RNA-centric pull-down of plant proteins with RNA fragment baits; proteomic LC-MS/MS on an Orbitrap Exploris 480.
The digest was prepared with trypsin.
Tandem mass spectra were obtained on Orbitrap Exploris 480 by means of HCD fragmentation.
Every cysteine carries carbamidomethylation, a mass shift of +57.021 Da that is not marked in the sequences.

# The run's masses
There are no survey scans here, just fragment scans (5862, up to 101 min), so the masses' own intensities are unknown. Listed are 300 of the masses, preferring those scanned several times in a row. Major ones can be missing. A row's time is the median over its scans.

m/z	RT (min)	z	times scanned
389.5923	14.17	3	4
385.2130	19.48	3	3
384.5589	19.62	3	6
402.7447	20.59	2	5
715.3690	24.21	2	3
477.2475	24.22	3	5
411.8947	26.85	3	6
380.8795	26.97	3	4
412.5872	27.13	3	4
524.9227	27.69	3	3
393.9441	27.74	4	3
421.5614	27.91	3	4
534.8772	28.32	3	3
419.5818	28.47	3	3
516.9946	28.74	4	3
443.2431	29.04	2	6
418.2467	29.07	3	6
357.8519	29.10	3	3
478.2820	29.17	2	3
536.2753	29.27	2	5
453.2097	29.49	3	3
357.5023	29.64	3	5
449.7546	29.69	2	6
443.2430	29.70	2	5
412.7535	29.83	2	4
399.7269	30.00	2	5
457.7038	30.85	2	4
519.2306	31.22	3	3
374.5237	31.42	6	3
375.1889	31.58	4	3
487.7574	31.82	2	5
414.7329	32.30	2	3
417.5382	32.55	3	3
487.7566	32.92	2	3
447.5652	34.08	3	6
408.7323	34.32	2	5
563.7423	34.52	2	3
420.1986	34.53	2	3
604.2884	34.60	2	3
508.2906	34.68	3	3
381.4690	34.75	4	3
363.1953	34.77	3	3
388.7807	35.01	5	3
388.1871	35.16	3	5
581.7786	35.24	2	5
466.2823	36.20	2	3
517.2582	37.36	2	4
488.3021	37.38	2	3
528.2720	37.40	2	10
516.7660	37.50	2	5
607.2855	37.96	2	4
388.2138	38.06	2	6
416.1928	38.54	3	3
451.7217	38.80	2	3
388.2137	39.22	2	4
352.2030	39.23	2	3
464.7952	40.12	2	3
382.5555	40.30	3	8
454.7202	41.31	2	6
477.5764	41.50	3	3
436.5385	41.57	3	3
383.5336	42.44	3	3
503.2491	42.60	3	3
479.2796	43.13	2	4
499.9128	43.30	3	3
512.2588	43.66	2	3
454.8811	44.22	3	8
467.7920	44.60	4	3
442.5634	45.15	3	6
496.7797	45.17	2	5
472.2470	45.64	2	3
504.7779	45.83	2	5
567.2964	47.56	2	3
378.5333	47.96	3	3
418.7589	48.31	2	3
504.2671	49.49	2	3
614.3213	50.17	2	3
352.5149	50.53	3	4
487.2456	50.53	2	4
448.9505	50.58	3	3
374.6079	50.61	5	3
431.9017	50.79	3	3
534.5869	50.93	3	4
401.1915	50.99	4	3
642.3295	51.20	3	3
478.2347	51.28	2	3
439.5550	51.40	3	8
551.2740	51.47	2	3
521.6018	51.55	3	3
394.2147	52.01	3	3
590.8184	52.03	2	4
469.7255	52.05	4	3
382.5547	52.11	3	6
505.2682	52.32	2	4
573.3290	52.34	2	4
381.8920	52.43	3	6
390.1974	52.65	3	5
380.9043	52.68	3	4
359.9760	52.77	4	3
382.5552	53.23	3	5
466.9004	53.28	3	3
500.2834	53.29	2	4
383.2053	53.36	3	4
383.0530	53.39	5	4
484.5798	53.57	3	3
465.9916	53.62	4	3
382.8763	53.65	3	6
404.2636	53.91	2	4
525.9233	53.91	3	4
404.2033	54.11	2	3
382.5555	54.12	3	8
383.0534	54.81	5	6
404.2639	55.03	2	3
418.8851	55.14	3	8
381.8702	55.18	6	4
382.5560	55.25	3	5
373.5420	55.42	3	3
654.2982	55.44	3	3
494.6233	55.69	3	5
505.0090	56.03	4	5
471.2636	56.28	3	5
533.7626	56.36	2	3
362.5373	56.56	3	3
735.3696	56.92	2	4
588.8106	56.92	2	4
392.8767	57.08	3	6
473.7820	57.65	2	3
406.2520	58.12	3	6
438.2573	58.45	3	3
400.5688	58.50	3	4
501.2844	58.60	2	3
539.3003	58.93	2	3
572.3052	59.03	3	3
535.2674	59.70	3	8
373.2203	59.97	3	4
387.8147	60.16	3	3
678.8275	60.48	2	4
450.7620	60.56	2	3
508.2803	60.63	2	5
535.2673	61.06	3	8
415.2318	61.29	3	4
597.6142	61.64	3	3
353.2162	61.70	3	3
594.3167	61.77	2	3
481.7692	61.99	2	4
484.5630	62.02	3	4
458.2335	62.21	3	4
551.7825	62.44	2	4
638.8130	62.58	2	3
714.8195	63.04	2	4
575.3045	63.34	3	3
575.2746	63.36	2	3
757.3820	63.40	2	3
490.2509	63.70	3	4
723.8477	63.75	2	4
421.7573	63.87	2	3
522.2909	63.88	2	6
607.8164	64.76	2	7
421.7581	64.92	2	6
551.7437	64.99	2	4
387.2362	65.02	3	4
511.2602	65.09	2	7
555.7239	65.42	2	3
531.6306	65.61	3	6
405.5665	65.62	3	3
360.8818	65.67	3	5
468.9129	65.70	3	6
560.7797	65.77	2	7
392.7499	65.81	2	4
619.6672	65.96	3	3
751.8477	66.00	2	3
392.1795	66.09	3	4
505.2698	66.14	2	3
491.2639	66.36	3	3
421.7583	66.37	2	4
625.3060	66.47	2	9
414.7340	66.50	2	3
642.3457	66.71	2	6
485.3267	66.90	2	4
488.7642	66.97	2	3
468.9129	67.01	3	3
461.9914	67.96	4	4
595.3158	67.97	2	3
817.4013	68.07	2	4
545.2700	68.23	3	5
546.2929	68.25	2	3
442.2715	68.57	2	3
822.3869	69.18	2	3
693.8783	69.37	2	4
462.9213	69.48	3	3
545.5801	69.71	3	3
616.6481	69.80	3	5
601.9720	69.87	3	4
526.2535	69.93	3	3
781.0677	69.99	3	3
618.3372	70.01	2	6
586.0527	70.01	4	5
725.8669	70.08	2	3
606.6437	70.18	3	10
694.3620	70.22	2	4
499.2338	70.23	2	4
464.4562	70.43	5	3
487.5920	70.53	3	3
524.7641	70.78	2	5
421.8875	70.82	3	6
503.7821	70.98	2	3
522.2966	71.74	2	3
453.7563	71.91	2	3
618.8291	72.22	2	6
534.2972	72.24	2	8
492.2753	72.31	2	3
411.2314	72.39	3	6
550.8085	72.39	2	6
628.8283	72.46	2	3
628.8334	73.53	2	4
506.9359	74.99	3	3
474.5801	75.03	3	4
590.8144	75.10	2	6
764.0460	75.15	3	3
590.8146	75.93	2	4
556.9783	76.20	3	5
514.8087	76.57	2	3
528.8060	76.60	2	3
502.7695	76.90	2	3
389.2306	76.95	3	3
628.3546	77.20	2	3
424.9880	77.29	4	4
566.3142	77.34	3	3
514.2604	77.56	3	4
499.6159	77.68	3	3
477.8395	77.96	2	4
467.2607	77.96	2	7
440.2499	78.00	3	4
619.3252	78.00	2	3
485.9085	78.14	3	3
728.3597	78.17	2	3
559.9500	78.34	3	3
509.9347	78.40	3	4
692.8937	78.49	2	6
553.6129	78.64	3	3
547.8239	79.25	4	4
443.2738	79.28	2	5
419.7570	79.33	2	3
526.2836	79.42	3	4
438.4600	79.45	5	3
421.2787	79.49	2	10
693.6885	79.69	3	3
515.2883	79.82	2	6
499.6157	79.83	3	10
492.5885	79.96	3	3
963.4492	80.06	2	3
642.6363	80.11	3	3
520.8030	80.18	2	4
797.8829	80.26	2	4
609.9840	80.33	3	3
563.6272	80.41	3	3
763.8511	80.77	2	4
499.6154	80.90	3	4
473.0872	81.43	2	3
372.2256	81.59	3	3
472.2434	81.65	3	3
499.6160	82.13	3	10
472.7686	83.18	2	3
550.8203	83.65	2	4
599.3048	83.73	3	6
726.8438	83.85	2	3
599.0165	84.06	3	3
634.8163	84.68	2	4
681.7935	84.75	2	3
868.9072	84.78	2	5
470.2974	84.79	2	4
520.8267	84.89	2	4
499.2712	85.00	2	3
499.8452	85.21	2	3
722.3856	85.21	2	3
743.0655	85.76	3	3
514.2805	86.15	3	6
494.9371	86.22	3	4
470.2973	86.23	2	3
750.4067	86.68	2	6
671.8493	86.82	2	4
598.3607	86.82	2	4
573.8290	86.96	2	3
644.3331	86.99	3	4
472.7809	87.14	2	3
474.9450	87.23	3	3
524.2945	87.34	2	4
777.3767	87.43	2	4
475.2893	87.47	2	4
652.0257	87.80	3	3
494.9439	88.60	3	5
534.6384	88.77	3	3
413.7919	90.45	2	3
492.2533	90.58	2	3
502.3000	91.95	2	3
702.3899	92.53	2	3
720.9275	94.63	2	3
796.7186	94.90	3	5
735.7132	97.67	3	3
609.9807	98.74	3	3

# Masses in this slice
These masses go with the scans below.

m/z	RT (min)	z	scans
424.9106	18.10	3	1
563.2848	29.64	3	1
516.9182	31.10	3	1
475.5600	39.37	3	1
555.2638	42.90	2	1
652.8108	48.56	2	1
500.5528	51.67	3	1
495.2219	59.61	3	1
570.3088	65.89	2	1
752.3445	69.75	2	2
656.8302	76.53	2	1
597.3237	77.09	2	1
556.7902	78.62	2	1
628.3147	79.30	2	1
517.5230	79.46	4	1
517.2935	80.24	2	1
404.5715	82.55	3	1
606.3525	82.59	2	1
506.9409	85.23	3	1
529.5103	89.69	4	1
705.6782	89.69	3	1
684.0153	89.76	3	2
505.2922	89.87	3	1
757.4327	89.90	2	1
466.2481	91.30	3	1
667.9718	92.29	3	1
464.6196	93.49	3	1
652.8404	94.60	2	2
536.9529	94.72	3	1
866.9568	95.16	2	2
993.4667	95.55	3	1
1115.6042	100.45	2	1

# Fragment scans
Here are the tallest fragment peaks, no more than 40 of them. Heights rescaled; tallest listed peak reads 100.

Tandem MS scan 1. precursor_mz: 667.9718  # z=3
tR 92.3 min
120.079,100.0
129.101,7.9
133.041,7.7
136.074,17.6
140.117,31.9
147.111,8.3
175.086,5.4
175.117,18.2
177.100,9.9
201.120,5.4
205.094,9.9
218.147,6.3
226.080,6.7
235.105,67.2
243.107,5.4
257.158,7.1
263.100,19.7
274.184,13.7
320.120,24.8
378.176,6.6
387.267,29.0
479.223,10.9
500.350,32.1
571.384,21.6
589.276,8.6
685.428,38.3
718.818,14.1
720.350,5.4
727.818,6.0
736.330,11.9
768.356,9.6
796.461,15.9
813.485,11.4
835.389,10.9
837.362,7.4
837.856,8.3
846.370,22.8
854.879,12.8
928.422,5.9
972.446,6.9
Interpretation: DFGFVTFDTHDAAVTCAK
Confidence: confident
Fragment annotation:
ion	m/z
imm F	120.08
y1-H2O	129.10
imm C(cam)	133.04
y1	147.11
int FG-CO	177.10
y2-NH3	201.12
int FG	205.09
y2	218.15
a2	235.11
b2	263.10
b3	320.12
y3	378.18
y4	479.22
y13++	718.82
y14++	768.36
y8	835.39
y9	972.45

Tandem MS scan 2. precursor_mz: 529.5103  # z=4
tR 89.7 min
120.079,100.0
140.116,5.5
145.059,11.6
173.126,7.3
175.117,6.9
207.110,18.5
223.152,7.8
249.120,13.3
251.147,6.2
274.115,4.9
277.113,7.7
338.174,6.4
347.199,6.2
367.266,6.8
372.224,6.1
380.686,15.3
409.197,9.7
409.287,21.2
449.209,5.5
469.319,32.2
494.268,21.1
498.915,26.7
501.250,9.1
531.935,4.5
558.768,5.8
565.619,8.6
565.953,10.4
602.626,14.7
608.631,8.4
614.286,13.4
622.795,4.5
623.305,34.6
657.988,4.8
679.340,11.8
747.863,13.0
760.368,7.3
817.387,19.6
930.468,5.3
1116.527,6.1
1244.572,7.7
Interpretation: GSFETVHIQDALGHEFATR
Confidence: confident
Fragment annotation:
ion	m/z
imm F	120.08
b2	145.06
y1	175.12
int HI-CO	223.15
int FE-CO	249.12
int HI	251.15
b3-H2O	274.12
int FE	277.11
y3	347.20
y6++	380.69
y7++	409.20
y4	494.27
y13+++	498.92
y9++	501.25
y14+++	531.94
y10++	558.77
y15+++	565.62
y15+++ isotope	565.95
y16+++	608.63
y11-NH3++	614.29
y11++	622.80
y5	623.31
y12++	679.34
y13++	747.86
y6	760.37
y7	817.39
y8	930.47
y10	1116.53

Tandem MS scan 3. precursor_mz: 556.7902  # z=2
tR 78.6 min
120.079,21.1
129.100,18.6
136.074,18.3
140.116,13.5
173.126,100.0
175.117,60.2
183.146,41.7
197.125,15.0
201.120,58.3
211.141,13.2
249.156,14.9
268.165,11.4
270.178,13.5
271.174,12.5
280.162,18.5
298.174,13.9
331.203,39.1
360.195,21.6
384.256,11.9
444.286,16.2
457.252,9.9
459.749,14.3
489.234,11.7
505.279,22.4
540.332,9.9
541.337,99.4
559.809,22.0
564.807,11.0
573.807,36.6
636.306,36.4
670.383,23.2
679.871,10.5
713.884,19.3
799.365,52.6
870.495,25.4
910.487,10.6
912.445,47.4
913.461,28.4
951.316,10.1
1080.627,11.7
Interpretation: SIIYFEGQR
Confidence: fairly confident
Fragment annotation:
ion	m/z
imm F	120.08
imm Y	136.07
a2	173.13
y1	175.12
b2	201.12
y3	360.20
y4	489.23
y5	636.31
y6	799.37
y7	912.45

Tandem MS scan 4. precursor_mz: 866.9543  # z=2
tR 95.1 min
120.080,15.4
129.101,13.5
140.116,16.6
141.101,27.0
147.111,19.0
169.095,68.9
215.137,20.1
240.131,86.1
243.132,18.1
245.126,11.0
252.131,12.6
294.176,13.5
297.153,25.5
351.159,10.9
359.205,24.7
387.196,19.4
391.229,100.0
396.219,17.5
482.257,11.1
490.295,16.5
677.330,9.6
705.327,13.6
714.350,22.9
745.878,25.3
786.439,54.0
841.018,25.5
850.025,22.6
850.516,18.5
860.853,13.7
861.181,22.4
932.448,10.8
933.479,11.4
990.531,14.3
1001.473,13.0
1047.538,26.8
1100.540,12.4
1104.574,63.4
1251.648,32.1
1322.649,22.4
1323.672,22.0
Interpretation: LEPAAFGGGFPAQVPFK
Confidence: confident
Fragment annotation:
ion	m/z
imm F	120.08
y1-H2O	129.10
y1	147.11
a2	215.14
int PAA	240.13
b2	243.13
y2	294.18
int PAQ	297.15
int PAAF	387.20
y3	391.23
int PAQV	396.22
b5	482.26
y4	490.30
y15++	745.88
y7	786.44
y9	990.53
y10	1047.54
y11	1104.57
y12	1251.65

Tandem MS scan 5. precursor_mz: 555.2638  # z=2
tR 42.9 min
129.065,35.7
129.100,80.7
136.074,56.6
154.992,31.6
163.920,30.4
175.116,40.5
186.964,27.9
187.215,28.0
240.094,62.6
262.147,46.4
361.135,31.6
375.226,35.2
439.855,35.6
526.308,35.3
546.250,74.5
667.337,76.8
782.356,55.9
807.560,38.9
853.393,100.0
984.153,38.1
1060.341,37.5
Interpretation: QQADYELSR
Confidence: confident
Fragment annotation:
ion	m/z
imm Y	136.07
y1	175.12
b2-NH3	240.09
y2	262.15
y3	375.23
precursor-H2O++	546.25
y5	667.34
y6	782.36
y7	853.39

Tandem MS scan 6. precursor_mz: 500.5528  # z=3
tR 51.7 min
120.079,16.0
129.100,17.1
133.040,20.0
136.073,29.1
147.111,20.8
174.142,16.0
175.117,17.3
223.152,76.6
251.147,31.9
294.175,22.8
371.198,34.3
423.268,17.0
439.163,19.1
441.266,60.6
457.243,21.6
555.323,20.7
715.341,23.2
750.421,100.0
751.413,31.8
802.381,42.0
Interpretation: M(+15.99)QYCVSCAIHSK
Confidence: confident
Fragment annotation:
ion	m/z
y1-H2O	129.10
imm Y	136.07
y1	147.11
y3	371.20
b3	439.16
y5	555.32
y6	715.34
y7	802.38

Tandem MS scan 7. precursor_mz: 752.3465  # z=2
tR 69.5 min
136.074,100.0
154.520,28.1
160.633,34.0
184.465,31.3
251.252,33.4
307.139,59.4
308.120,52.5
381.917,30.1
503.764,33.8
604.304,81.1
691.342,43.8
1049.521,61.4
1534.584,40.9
Interpretation: SGYM(+15.99)TGSLSPSLCK
Confidence: fairly confident
Fragment annotation:
ion	m/z
imm Y	136.07
y2	307.14
b3	308.12
y5	604.30
y10	1049.52

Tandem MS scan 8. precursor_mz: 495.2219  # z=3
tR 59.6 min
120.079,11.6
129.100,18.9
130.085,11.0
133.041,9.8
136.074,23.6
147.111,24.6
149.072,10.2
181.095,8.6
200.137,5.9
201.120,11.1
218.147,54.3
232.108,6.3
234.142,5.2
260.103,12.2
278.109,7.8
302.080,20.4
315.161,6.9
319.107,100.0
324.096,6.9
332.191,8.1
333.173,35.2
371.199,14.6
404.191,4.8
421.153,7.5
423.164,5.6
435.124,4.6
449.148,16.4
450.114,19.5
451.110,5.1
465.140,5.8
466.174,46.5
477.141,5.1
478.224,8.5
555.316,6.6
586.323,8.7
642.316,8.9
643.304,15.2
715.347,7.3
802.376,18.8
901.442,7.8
Compared with scan 6, this peptide measures about 15.99 Da lighter. Recurring here: scan 6's y1, y3, y5, y6 and y7. Moved by the same mass: scan 6's b3 to 423.16.
Interpretation: MQYCVSCAIHSK
Confidence: confident
Fragment annotation:
ion	m/z
y1-H2O	129.10
y1-NH3	130.09
imm C(cam)	133.04
imm Y	136.07
y1	147.11
a2	232.11
y2	234.14
b2	260.10
y3	371.20
b3	423.16
y5	555.32
y6	715.35
y7	802.38
y8	901.44

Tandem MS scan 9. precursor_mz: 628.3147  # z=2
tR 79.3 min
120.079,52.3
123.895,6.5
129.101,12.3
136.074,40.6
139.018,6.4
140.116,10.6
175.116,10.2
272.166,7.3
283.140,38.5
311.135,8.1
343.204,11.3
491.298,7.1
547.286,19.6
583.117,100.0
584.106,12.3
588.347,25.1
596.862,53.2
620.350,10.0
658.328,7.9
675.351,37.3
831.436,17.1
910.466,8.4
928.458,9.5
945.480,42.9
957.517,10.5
Interpretation: FYNGVQGFAPR
Confidence: confident
Fragment annotation:
ion	m/z
imm F	120.08
imm Y	136.07
y1	175.12
y2	272.17
a2	283.14
b2	311.14
y3	343.20
y5	547.29
y6-NH3	658.33
y6	675.35
y8	831.44
y9-NH3	928.46
y9	945.48

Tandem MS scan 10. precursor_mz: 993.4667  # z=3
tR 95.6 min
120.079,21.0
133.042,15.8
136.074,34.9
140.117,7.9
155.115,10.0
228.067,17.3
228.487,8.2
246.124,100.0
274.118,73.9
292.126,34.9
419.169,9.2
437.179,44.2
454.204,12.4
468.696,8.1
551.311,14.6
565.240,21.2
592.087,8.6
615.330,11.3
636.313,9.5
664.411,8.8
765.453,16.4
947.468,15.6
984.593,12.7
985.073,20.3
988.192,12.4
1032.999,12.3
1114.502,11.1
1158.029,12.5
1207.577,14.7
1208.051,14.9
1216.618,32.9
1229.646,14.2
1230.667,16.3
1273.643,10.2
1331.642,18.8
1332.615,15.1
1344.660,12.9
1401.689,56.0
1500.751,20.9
Interpretation: CLYQVSYGDGSFTVGDFSTETLTFRK
Confidence: fairly confident
Fragment annotation:
ion	m/z
imm F	120.08
a1	133.04
imm Y	136.07
a2	246.12
b2	274.12
int YQ	292.13
b3-H2O	419.17
b3	437.18
b4	565.24
y10++	615.33
y5	664.41
y6	765.45
y19++	1033.00
y20++	1114.50
y21++	1158.03
y22++	1207.58
y10	1229.65
y11	1344.66
y12	1401.69
y13	1500.75

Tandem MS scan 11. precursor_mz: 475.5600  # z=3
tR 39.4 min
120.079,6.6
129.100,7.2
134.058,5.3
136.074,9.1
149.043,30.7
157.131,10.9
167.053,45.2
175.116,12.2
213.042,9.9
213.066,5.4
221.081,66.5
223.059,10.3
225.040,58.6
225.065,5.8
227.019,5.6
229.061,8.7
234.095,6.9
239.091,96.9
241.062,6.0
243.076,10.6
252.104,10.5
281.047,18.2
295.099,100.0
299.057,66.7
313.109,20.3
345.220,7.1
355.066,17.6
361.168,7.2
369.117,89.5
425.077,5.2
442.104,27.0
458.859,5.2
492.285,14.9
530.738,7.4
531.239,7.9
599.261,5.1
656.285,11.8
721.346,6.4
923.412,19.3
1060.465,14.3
Interpretation: IGGHHSDNDFAVR
Confidence: fairly confident
Fragment annotation:
ion	m/z
imm F	120.08
y1	175.12
y3	345.22
y4	492.29
y9++	530.74
y9++ isotope	531.24
y10++	599.26
y12++	656.29
y6	721.35
y8	923.41
y9	1060.47

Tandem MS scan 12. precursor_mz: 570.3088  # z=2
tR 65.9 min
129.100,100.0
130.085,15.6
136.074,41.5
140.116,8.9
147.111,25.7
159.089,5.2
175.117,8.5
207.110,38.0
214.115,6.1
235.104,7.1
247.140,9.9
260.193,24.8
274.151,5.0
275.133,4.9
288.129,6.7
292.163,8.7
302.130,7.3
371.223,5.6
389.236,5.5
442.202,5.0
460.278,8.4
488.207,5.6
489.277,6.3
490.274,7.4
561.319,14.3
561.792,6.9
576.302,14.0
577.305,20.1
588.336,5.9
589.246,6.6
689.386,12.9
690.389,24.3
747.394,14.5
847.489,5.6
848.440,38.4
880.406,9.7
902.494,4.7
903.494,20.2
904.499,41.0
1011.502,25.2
Interpretation: KYTWTAEIK
Confidence: confident
Fragment annotation:
ion	m/z
y1-H2O	129.10
y1-NH3	130.09
imm Y	136.07
y1	147.11
imm W	159.09
y2	260.19
b2-H2O	274.15
b2-NH3	275.13
int TW	288.13
b2	292.16
int TAE	302.13
y3-H2O	371.22
y3	389.24
y4	460.28
int WTAE	488.21
y5	561.32
precursor-NH3++	561.79
y6	747.39
y7	848.44
b7	880.41
y8	1011.50

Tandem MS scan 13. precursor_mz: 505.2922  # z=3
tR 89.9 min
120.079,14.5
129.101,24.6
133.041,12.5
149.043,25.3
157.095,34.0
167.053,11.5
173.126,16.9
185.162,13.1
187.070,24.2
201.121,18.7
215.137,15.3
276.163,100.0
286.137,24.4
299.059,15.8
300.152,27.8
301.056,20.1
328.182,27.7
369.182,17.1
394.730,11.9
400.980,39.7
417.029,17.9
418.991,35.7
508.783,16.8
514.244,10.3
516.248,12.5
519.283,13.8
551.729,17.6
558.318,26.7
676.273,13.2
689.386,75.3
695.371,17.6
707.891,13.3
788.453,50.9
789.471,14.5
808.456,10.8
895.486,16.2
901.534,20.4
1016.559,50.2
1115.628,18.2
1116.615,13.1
Interpretation: VGEIVDIVGLKDTR
Confidence: confident
Fragment annotation:
ion	m/z
a2	129.10
b2	157.10
int GE	187.07
y2	276.16
b3	286.14
int GEI	300.15
int IVD	328.18
y7++	394.73
y9++	508.78
y4	519.28
y10++	558.32
y6	689.39
y13++	707.89
y7	788.45
y8	901.53
y9	1016.56
y10	1115.63

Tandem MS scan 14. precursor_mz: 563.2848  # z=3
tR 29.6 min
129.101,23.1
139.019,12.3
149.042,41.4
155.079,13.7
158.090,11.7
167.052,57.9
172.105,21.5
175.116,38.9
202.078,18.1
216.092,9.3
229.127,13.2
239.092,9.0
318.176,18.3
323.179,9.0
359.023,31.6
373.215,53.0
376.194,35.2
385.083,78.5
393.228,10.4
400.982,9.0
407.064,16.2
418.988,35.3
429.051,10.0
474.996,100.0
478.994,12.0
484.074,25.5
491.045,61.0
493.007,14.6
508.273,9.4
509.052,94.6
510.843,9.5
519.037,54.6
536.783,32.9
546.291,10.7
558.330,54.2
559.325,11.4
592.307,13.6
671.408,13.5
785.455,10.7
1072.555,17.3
Interpretation: QASNSQGTENLGKPTR
Confidence: fairly confident
Fragment annotation:
ion	m/z
y1-NH3	158.09
a2	172.11
y1	175.12
y3	373.22
y7++	393.23
y9++	508.27
y10++	536.78
y5	558.33
y11-NH3++	592.31
y6	671.41
y7	785.46
y10	1072.56

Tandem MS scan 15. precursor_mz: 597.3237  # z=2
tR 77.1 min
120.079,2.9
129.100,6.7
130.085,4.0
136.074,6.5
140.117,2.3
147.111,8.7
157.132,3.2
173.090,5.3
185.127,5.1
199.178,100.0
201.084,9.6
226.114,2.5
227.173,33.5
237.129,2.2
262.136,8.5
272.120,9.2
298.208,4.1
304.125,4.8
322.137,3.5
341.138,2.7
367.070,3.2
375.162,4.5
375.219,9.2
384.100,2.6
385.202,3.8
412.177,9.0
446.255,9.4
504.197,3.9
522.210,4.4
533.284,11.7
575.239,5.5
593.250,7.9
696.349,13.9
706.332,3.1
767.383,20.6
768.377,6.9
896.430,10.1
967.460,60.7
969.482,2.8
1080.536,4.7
Interpretation: LIAEAYSAIDK
Confidence: confident
Fragment annotation:
ion	m/z
y1-H2O	129.10
y1-NH3	130.09
imm Y	136.07
y1	147.11
int IA-CO	157.13
int AE-CO	173.09
int IA	185.13
a2	199.18
int AE	201.08
b2	227.17
y2	262.14
int AEA	272.12
b3	298.21
int AYS-H2O	304.13
int AYS	322.14
y3	375.22
int IAEA	385.20
y4	446.26
y5	533.28
y6	696.35
y7	767.38
y8	896.43
y9	967.46
y10	1080.54

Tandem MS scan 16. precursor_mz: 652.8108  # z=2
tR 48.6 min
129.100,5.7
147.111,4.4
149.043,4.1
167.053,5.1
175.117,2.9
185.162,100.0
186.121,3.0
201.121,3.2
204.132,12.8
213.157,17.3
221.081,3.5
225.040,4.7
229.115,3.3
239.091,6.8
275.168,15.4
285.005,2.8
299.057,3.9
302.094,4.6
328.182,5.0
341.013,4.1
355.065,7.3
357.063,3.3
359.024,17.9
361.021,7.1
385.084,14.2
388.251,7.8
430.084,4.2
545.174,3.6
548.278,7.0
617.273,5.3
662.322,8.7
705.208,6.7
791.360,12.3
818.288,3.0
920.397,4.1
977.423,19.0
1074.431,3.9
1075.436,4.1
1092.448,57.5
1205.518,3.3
Interpretation: VIDGEENCIAGK
Confidence: confident
Fragment annotation:
ion	m/z
y1-H2O	129.10
y1	147.11
a2	185.16
y2-H2O	186.12
int ID-CO	201.12
y2	204.13
b2	213.16
int ID	229.12
y3	275.17
int DGE	302.09
b3	328.18
y4	388.25
y5	548.28
y6	662.32
y7	791.36
y8	920.40
y9	977.42
y10-H2O	1074.43
y10-H2O isotope	1075.44
y10	1092.45

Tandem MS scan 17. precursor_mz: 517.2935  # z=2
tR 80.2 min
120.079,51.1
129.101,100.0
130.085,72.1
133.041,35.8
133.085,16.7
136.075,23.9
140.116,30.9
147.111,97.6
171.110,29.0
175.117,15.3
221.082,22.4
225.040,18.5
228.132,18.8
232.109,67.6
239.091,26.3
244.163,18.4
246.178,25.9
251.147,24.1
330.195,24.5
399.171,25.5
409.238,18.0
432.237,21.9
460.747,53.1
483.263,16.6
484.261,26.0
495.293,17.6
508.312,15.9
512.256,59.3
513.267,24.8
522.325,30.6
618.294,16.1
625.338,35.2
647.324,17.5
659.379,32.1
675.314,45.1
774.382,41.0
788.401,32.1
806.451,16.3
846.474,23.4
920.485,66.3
Interpretation: LGGFHLYVK
Confidence: confident
Fragment annotation:
ion	m/z
imm F	120.08
y1-H2O	129.10
y1-NH3	130.09
imm Y	136.08
y1	147.11
b2	171.11
b3	228.13
y2	246.18
int HL	251.15
y5++	330.20
int GGFH	399.17
y3	409.24
y7++	432.24
y8++	460.75
a5	484.26
b5	512.26
y4	522.33
b6	625.34
y5	659.38
b7	788.40
y6	806.45
y8	920.49

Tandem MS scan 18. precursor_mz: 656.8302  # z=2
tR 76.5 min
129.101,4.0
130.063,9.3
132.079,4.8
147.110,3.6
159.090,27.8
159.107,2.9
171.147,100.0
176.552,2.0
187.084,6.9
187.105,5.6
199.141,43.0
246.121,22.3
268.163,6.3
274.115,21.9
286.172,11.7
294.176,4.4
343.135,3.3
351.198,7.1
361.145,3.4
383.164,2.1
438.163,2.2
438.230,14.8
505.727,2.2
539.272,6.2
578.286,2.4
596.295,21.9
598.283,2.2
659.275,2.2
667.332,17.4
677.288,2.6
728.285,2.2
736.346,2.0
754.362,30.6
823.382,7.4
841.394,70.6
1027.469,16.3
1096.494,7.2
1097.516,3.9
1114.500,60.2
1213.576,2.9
Interpretation: VVSWSSAGTSGFK
Confidence: confident
Fragment annotation:
ion	m/z
y1-H2O	129.10
y1	147.11
imm W	159.09
a2	171.15
int VS	187.11
b2	199.14
int SW-CO	246.12
b3-H2O	268.16
int SW	274.12
b3	286.17
y2	294.18
int SWS-H2O	343.14
y3	351.20
int SWS	361.15
y4	438.23
y10-NH3++	505.73
y5	539.27
y6-H2O	578.29
y6	596.30
y12-H2O++	598.28
y7	667.33
y8-H2O	736.35
y8	754.36
y9-H2O	823.38
y9	841.39
y10	1027.47
y11-H2O	1096.49
y11	1114.50
y12	1213.58

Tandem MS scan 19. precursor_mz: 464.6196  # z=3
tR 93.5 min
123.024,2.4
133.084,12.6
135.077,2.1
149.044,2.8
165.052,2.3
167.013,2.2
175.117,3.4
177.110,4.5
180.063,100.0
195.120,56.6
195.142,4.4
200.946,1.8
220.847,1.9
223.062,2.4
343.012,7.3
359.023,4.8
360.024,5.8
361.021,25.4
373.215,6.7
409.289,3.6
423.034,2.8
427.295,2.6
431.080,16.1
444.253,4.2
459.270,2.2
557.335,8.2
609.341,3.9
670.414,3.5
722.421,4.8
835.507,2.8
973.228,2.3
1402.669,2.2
Interpretation: GRNPLALILAPTR
Confidence: fairly confident
Fragment annotation:
ion	m/z
y1	175.12
y3	373.22
y4	444.25
y5	557.34
b6	609.34
y6	670.41
b7	722.42
b8	835.51

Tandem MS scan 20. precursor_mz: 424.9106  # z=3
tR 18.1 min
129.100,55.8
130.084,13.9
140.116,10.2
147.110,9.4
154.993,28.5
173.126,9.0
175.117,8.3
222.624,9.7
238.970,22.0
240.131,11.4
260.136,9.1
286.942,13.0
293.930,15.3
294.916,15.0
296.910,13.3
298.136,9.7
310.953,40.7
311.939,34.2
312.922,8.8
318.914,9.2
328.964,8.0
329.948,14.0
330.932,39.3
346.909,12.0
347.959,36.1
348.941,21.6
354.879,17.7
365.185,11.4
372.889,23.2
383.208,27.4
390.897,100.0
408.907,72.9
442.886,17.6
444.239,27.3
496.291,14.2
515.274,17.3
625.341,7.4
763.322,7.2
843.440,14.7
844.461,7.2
Interpretation: KTTVAEKAPAEK
Confidence: fairly confident
Fragment annotation:
ion	m/z
y1-NH3	130.08
y1	147.11
y4++	222.62
y4	444.24
y5	515.27

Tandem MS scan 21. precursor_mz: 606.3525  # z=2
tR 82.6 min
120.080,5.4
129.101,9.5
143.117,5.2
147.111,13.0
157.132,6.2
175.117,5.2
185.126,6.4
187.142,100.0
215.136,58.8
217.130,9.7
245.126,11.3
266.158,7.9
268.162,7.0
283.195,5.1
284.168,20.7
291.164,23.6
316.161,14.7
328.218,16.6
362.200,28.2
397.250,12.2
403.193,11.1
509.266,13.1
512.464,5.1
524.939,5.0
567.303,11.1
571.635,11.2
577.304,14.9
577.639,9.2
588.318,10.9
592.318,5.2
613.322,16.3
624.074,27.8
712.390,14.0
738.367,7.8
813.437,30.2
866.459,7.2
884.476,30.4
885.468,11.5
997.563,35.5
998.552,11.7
Interpretation: TLLATVTDLHK
Confidence: confident
Fragment annotation:
ion	m/z
y1-H2O	129.10
y1	147.11
int LA-CO	157.13
int LA	185.13
a2	187.14
b2	215.14
y2-H2O	266.16
y2	284.17
b3	328.22
y3	397.25
y5	613.32
y6	712.39
y7	813.44
y8-H2O	866.46
y8	884.48
y9	997.56

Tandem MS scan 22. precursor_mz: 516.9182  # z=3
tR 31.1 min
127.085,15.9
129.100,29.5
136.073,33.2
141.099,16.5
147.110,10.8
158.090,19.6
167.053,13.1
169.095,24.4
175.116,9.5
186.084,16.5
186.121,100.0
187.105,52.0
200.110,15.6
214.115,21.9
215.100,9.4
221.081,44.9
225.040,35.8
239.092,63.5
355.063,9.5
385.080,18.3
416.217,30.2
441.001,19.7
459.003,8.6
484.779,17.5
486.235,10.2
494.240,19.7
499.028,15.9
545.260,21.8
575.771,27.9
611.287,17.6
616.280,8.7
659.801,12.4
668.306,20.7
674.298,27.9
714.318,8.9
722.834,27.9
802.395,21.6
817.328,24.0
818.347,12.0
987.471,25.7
Interpretation: NVNAYGQKEEGPSR
Confidence: confident
Fragment annotation:
ion	m/z
imm Y	136.07
y1-NH3	158.09
y1	175.12
int NA	186.08
a2	186.12
b2	214.12
y4	416.22
y9++	494.24
y5	545.26
y10++	575.77
y11++	611.29
y12-NH3++	659.80
y12++	668.31
y6	674.30
y7	802.40
y9	987.47

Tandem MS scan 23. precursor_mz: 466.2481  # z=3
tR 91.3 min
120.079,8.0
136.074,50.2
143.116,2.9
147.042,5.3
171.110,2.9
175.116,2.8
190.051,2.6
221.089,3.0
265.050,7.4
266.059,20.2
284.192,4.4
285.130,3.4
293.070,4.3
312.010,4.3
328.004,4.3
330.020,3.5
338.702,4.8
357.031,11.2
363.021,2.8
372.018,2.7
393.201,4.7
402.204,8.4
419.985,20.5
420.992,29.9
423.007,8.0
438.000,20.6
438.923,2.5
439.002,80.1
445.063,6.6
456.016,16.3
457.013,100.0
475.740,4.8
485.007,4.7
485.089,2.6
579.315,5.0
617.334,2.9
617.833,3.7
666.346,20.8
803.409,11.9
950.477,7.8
Interpretation: YGLIFHSSFIGR
Confidence: fairly confident
Fragment annotation:
ion	m/z
imm F	120.08
imm Y	136.07
y1	175.12
b2	221.09
int GLI	284.19
y7-H2O++	393.20
y7++	402.20
y8++	475.74
y5	579.32
y11++	617.33
y11++ isotope	617.83
y6	666.35
y7	803.41
y8	950.48

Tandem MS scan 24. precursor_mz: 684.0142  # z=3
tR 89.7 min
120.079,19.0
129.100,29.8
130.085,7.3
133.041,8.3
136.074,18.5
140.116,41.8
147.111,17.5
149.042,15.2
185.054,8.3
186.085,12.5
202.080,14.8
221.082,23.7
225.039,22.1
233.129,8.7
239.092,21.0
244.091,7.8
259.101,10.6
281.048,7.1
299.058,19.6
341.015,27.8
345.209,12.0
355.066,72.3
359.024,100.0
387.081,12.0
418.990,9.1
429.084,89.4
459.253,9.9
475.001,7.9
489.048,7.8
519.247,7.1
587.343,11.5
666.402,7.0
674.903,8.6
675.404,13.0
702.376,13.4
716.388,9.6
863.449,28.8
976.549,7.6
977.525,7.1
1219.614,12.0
Interpretation: SNGQM(+15.99)LAINEIFEKNPTK
Confidence: confident
Fragment annotation:
ion	m/z
imm F	120.08
y1-H2O	129.10
y1-NH3	130.09
y1	147.11
b2-NH3	185.05
b2	202.08
b3	259.10
y3	345.21
y4	459.25
int FEKN	519.25
y5	587.34
y12++	702.38
y6	716.39
y7	863.45
y10	1219.61

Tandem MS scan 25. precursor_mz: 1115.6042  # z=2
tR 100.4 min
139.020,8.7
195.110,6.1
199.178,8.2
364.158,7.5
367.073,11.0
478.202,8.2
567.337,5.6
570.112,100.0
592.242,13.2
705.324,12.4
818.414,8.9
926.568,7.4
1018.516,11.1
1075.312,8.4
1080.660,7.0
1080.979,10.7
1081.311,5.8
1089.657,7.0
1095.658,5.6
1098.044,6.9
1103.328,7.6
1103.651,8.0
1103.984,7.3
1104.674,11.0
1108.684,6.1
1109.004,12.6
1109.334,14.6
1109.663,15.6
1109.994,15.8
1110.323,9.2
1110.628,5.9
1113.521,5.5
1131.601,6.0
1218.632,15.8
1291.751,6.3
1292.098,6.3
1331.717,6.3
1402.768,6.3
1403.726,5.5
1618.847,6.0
Interpretation: LLGTNLDTALSLSLLLNNCGK
Confidence: confident
Fragment annotation:
ion	m/z
a2	199.18
y3	364.16
y4	478.20
y5	592.24
y6	705.32
y7	818.41
y9	1018.52
y10	1131.60
y11	1218.63
y12	1331.72
y13	1402.77
y15	1618.85

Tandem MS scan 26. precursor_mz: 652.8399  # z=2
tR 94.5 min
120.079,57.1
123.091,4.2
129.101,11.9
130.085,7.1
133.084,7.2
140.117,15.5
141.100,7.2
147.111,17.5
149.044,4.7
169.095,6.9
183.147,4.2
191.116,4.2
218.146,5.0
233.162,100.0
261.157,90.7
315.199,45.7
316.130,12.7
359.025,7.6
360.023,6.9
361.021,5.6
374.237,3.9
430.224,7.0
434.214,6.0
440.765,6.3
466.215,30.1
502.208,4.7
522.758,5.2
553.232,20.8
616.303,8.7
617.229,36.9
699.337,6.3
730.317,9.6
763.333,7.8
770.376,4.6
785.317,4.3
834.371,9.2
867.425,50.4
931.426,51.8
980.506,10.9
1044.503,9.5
Interpretation: FLLPAM(+15.99)WDPAK
Confidence: confident
Fragment annotation:
ion	m/z
imm F	120.08
y1-H2O	129.10
y1-NH3	130.09
int PA-CO	141.10
y1	147.11
int PA	169.10
y2	218.15
a2	233.16
b2	261.16
y3	315.20
int PAM(+15.99)	316.13
b3	374.24
y4	430.22
y8-CH4SO++	434.21
y8++	466.22
int PAM(+15.99)W	502.21
y9++	522.76
y5	616.30
int PAM(+15.99)WD	617.23
y6-CH4SO	699.34
y6	763.33
y7-CH4SO	770.38
y7	834.37
y8-CH4SO	867.43
y8	931.43
y9-CH4SO	980.51
y9	1044.50

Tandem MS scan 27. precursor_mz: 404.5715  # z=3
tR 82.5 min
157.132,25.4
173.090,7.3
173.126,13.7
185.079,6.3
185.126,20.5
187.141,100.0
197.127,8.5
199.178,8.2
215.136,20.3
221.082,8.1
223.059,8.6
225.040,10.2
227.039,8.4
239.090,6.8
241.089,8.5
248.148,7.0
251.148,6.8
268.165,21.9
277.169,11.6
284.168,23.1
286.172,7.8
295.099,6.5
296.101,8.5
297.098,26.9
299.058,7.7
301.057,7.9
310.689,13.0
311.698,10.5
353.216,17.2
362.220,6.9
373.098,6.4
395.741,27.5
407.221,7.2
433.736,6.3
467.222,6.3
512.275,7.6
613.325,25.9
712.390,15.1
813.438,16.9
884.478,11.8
Same neutral mass as scan 21, at another charge and at about the same time. Shared peaks include scan 21's b2, y2, y5, y6, y7 and y8.
Interpretation: TLLATVTDLHK
Confidence: confident
Fragment annotation:
ion	m/z
int LA-CO	157.13
int AT	173.09
int LA	185.13
a2	187.14
b2-H2O	197.13
b2	215.14
int LH	251.15
y2	284.17
int LAT	286.17
y7++	407.22
y8-H2O++	433.74
int TDLH	467.22
y4	512.28
y5	613.33
y6	712.39
y7	813.44
y8	884.48

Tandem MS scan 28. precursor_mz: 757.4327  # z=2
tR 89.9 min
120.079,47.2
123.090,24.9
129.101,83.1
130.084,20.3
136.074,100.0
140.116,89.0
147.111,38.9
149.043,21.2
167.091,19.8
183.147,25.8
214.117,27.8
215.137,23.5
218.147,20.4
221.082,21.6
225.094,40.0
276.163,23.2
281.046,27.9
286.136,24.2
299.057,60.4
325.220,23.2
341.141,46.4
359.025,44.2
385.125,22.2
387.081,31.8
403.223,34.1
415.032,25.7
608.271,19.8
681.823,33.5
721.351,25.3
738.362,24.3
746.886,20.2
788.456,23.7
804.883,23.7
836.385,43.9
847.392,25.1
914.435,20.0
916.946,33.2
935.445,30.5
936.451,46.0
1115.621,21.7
Same neutral mass as scan 13, in a different charge state and at about the same time. The peaks in common include scan 13's b3, y2, y7 and y10.
Interpretation: VGEIVDIVGLKDTR
Confidence: fairly confident
Fragment annotation:
ion	m/z
a2	129.10
y2	276.16
b3	286.14
y7	788.46
y10	1115.62

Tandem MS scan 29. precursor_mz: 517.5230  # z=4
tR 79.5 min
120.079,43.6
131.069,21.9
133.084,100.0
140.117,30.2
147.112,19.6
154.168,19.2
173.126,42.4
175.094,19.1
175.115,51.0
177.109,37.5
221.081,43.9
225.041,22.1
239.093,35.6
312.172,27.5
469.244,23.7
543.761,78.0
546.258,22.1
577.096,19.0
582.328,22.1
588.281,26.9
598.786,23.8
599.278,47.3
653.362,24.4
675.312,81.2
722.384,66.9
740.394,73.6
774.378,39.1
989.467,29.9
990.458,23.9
Interpretation: GGRPTLASIQPGGTVSFEHR
Confidence: confident
Fragment annotation:
ion	m/z
imm F	120.08
y1	175.12
y2	312.17
b5	469.24
y10++	543.76
b6	582.33
y4	588.28
y11-H2O++	598.79
y11-NH3++	599.28
b7	653.36
y5	675.31
b8-H2O	722.38
b8	740.39
y6	774.38
y9	989.47

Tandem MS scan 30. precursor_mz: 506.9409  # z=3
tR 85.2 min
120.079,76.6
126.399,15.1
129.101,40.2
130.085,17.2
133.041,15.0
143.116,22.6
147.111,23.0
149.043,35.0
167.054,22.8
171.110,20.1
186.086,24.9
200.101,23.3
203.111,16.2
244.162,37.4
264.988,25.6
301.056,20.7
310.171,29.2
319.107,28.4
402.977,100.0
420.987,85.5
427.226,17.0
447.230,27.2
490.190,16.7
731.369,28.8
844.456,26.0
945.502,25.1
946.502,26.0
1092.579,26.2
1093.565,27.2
Interpretation: IGGAQFTLNGIHYK
Confidence: confident
Fragment annotation:
ion	m/z
imm F	120.08
y1-H2O	129.10
y1-NH3	130.09
a2	143.12
y1	147.11
b2	171.11
int GGA	186.09
y2	310.17
b5	427.23
y3	447.23
y6	731.37
y7	844.46
y8	945.50
y8 isotope	946.50
y9	1092.58

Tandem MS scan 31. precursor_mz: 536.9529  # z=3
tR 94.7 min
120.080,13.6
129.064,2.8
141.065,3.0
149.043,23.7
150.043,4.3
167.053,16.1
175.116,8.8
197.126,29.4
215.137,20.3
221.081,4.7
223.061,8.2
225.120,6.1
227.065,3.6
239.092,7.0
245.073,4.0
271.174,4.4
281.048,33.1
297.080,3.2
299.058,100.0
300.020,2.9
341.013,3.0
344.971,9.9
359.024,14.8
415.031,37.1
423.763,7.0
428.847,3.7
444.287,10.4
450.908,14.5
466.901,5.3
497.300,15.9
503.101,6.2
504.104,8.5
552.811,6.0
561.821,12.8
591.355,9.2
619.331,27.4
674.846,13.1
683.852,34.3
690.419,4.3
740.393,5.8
Interpretation: ELEDEFRVFGVIR
Confidence: confident
Fragment annotation:
ion	m/z
imm F	120.08
y1	175.12
a2	215.14
b2-H2O	225.12
y2-NH3	271.17
y7++	423.76
y4	444.29
y8++	497.30
y9-H2O++	552.81
y9++	561.82
y5	591.36
y10++	619.33
y11-H2O++	674.85
y11++	683.85
y6	690.42
y12++	740.39

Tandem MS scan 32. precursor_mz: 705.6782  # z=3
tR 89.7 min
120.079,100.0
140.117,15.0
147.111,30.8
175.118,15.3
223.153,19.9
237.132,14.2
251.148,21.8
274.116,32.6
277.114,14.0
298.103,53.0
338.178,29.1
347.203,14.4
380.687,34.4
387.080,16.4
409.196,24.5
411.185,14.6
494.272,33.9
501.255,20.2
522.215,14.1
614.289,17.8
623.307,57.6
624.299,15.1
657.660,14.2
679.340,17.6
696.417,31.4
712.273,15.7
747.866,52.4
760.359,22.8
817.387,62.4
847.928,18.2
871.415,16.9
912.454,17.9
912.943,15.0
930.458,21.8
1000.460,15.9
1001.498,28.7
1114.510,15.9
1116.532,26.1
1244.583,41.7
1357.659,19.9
Same neutral mass as scan 2, in a different charge state and at about the same time. Shared peaks include scan 2's y6++, y7, y7++, y8, y9++, y10, y12++ and y13++.
Interpretation: GSFETVHIQDALGHEFATR
Confidence: confident
Fragment annotation:
ion	m/z
imm F	120.08
y1	175.12
int HI-CO	223.15
int VH	237.13
int HI	251.15
b3-H2O	274.12
int FE	277.11
int TVH	338.18
y3	347.20
y6++	380.69
y7++	409.20
y4	494.27
y9++	501.26
b5	522.22
y11-NH3++	614.29
y5	623.31
y17+++	657.66
y12++	679.34
y13++	747.87
y6	760.36
y7	817.39
y15++	847.93
b8	871.42
y16++	912.45
y8	930.46
y9	1001.50
b10	1114.51
y10	1116.53
y11	1244.58
y12	1357.66

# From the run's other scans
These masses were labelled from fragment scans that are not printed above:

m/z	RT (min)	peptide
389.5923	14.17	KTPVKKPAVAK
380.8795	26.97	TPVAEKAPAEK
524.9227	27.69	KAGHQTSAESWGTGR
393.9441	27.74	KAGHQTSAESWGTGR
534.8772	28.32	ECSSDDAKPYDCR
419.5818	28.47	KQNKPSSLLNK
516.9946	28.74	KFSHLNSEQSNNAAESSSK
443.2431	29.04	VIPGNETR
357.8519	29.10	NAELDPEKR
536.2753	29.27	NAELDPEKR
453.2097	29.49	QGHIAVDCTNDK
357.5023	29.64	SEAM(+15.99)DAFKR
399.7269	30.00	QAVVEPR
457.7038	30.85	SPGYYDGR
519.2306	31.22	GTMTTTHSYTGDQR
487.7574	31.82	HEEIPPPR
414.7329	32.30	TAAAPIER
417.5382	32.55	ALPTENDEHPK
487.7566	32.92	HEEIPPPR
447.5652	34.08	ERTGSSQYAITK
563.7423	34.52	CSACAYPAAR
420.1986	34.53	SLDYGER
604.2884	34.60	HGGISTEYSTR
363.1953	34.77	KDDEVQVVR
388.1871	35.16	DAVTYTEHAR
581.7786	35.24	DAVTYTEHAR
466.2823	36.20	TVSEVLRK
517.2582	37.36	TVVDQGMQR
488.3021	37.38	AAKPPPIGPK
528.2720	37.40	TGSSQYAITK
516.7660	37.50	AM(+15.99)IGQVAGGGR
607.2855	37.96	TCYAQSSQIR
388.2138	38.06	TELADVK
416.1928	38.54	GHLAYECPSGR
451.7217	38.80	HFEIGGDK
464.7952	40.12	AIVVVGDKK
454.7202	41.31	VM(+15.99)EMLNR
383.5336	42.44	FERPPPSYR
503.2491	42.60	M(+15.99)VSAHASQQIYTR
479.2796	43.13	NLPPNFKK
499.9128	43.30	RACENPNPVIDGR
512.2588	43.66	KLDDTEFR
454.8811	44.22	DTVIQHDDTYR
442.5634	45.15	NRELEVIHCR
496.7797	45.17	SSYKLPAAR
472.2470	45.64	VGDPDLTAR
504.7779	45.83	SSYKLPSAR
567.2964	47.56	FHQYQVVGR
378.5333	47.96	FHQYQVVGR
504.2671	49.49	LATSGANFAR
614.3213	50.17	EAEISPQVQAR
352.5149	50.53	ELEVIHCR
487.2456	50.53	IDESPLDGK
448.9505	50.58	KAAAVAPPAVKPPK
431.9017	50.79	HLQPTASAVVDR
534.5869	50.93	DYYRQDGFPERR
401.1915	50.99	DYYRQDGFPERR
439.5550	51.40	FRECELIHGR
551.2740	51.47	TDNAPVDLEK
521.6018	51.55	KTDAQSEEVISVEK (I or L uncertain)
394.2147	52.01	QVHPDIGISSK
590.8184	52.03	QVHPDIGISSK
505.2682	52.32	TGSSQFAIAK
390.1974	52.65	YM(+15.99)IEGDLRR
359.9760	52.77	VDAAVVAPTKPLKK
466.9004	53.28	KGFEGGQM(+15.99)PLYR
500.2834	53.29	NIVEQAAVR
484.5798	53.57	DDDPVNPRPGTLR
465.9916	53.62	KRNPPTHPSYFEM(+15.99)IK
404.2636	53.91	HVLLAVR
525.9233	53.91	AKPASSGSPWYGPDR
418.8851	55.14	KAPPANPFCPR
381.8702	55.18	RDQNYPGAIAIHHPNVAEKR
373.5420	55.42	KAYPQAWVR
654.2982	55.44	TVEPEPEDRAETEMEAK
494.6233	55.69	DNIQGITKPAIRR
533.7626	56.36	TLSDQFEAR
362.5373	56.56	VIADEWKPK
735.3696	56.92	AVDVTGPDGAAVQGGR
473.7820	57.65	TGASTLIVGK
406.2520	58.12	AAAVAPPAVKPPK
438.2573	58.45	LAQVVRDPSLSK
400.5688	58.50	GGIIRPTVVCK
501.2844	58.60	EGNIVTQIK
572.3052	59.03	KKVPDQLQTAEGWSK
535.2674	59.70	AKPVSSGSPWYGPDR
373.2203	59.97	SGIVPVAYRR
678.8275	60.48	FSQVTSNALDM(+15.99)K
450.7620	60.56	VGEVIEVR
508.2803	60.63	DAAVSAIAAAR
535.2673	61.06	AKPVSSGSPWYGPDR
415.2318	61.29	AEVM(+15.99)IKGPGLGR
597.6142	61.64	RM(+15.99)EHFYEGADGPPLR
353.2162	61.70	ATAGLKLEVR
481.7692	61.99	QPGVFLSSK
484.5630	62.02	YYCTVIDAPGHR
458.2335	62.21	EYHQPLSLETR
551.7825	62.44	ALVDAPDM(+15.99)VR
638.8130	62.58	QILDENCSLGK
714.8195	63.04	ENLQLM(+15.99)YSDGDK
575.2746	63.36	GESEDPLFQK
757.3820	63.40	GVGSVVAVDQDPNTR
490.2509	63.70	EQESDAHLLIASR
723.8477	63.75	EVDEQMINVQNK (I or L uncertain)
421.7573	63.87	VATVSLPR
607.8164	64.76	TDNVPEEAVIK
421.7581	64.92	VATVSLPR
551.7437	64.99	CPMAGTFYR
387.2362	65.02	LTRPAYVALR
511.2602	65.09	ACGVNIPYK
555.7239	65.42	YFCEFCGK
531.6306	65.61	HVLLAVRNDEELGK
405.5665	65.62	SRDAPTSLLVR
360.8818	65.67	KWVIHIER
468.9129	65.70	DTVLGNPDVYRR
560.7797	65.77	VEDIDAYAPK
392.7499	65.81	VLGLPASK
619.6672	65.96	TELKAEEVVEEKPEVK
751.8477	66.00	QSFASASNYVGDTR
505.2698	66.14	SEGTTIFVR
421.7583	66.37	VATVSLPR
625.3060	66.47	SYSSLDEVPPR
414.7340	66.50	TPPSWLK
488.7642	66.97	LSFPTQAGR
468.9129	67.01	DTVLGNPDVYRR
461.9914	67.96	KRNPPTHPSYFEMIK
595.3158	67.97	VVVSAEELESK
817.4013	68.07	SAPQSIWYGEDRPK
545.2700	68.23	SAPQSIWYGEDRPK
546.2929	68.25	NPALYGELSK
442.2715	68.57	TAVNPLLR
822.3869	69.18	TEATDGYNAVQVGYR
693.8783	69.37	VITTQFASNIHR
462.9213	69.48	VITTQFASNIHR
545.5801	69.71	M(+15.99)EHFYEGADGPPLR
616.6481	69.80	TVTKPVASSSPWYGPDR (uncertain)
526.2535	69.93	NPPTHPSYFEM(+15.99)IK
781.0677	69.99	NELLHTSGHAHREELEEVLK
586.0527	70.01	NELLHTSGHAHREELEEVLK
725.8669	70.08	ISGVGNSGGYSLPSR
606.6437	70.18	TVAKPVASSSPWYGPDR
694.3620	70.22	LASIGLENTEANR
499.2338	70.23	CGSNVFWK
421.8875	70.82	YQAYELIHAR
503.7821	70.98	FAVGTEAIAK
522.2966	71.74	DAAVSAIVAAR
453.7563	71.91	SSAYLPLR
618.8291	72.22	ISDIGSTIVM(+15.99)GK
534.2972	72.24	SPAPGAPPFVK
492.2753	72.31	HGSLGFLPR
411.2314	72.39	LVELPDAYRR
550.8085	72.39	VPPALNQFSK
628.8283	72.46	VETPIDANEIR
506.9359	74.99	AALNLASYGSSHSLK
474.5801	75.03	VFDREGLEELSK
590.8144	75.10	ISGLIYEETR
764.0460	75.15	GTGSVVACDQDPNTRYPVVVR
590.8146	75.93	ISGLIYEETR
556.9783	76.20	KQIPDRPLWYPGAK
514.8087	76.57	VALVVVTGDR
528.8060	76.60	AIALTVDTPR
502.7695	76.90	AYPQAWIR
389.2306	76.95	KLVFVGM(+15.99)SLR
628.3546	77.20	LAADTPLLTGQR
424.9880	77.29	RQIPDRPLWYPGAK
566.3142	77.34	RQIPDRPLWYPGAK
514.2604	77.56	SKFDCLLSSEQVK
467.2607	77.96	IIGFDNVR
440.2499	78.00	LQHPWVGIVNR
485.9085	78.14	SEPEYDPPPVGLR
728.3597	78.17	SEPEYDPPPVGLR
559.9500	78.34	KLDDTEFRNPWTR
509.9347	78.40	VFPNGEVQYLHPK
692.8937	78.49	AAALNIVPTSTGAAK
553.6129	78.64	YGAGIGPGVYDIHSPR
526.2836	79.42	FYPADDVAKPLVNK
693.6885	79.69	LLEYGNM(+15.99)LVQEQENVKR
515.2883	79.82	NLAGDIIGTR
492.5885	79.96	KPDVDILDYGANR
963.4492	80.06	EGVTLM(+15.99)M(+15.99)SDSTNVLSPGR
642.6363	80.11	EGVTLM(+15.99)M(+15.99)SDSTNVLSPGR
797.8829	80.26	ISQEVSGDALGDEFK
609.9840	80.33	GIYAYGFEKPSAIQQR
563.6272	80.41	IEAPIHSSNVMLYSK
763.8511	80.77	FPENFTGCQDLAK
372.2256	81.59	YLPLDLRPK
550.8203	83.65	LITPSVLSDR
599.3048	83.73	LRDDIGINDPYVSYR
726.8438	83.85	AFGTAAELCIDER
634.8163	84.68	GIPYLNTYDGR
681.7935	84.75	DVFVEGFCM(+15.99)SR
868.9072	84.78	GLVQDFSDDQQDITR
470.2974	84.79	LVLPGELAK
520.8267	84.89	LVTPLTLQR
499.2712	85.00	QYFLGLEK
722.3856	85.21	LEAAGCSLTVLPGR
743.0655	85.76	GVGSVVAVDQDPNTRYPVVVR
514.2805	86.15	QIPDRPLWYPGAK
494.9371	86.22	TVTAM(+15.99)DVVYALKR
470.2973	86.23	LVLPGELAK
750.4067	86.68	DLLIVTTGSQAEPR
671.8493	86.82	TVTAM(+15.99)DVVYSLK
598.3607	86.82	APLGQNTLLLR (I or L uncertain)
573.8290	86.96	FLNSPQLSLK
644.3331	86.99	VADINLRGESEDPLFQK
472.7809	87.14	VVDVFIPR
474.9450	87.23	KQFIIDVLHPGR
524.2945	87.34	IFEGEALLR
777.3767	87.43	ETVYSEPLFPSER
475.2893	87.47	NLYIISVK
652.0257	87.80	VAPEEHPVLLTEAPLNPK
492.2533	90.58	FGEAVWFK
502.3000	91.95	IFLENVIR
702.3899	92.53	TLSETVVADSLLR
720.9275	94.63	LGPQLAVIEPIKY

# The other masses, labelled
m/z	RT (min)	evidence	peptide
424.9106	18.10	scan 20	KTTVAEKAPAEK
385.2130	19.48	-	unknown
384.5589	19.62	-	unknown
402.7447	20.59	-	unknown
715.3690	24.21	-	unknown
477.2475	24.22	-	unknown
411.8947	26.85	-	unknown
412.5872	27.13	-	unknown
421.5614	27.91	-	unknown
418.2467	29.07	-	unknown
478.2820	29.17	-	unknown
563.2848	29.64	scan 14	QASNSQGTENLGKPTR
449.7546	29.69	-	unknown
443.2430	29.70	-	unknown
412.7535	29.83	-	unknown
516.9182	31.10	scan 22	NVNAYGQKEEGPSR
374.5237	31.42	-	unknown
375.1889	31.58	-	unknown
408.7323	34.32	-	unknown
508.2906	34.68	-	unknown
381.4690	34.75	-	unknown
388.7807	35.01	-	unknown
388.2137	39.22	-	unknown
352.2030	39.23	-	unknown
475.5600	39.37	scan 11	IGGHHSDNDFAVR
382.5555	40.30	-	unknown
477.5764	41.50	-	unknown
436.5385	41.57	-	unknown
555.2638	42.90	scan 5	QQADYELSR
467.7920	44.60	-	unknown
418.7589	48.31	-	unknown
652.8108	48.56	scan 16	VIDGEENCIAGK
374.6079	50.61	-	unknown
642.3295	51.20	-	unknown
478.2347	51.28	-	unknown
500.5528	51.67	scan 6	M(+15.99)QYCVSCAIHSK
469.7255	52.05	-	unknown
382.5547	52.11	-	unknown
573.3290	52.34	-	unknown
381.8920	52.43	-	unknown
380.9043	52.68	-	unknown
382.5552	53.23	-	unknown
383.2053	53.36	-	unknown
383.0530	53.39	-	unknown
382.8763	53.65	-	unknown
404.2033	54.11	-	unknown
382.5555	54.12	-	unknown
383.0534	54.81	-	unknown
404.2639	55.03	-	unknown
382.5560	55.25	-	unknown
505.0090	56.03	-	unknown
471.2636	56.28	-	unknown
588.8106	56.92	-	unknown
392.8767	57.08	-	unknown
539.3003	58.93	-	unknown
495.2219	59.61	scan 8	MQYCVSCAIHSK
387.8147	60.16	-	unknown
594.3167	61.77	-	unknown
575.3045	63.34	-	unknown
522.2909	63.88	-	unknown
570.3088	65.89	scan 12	KYTWTAEIK
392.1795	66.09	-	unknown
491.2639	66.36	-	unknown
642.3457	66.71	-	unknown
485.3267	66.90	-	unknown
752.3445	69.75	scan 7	SGYM(+15.99)TGSLSPSLCK
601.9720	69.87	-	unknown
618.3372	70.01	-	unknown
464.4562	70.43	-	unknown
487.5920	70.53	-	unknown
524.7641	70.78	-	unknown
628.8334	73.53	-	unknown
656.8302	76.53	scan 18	VVSWSSAGTSGFK
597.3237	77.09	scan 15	LIAEAYSAIDK
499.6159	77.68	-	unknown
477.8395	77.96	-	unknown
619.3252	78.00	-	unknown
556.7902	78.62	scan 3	SIIYFEGQR
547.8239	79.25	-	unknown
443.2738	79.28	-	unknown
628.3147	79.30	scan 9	FYNGVQGFAPR
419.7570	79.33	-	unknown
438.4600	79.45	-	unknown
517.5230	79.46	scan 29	GGRPTLASIQPGGTVSFEHR
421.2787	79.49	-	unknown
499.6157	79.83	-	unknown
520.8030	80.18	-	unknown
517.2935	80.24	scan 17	LGGFHLYVK
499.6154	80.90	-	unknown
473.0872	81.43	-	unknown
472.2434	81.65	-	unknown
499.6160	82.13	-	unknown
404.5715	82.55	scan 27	TLLATVTDLHK
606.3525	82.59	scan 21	TLLATVTDLHK
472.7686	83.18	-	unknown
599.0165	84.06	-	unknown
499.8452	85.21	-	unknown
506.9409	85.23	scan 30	IGGAQFTLNGIHYK
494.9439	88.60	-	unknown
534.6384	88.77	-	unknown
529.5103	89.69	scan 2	GSFETVHIQDALGHEFATR
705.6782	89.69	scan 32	GSFETVHIQDALGHEFATR
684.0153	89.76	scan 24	SNGQM(+15.99)LAINEIFEKNPTK
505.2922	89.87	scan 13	VGEIVDIVGLKDTR
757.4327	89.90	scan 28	VGEIVDIVGLKDTR
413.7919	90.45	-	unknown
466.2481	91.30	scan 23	YGLIFHSSFIGR
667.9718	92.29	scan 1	DFGFVTFDTHDAAVTCAK
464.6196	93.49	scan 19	GRNPLALILAPTR
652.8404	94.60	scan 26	FLLPAM(+15.99)WDPAK
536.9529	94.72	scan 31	ELEDEFRVFGVIR
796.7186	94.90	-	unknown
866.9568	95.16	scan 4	LEPAAFGGGFPAQVPFK
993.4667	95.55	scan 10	CLYQVSYGDGSFTVGDFSTETLTFRK
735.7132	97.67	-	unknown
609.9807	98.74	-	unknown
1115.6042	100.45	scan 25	LLGTNLDTALSLSLLLNNCGK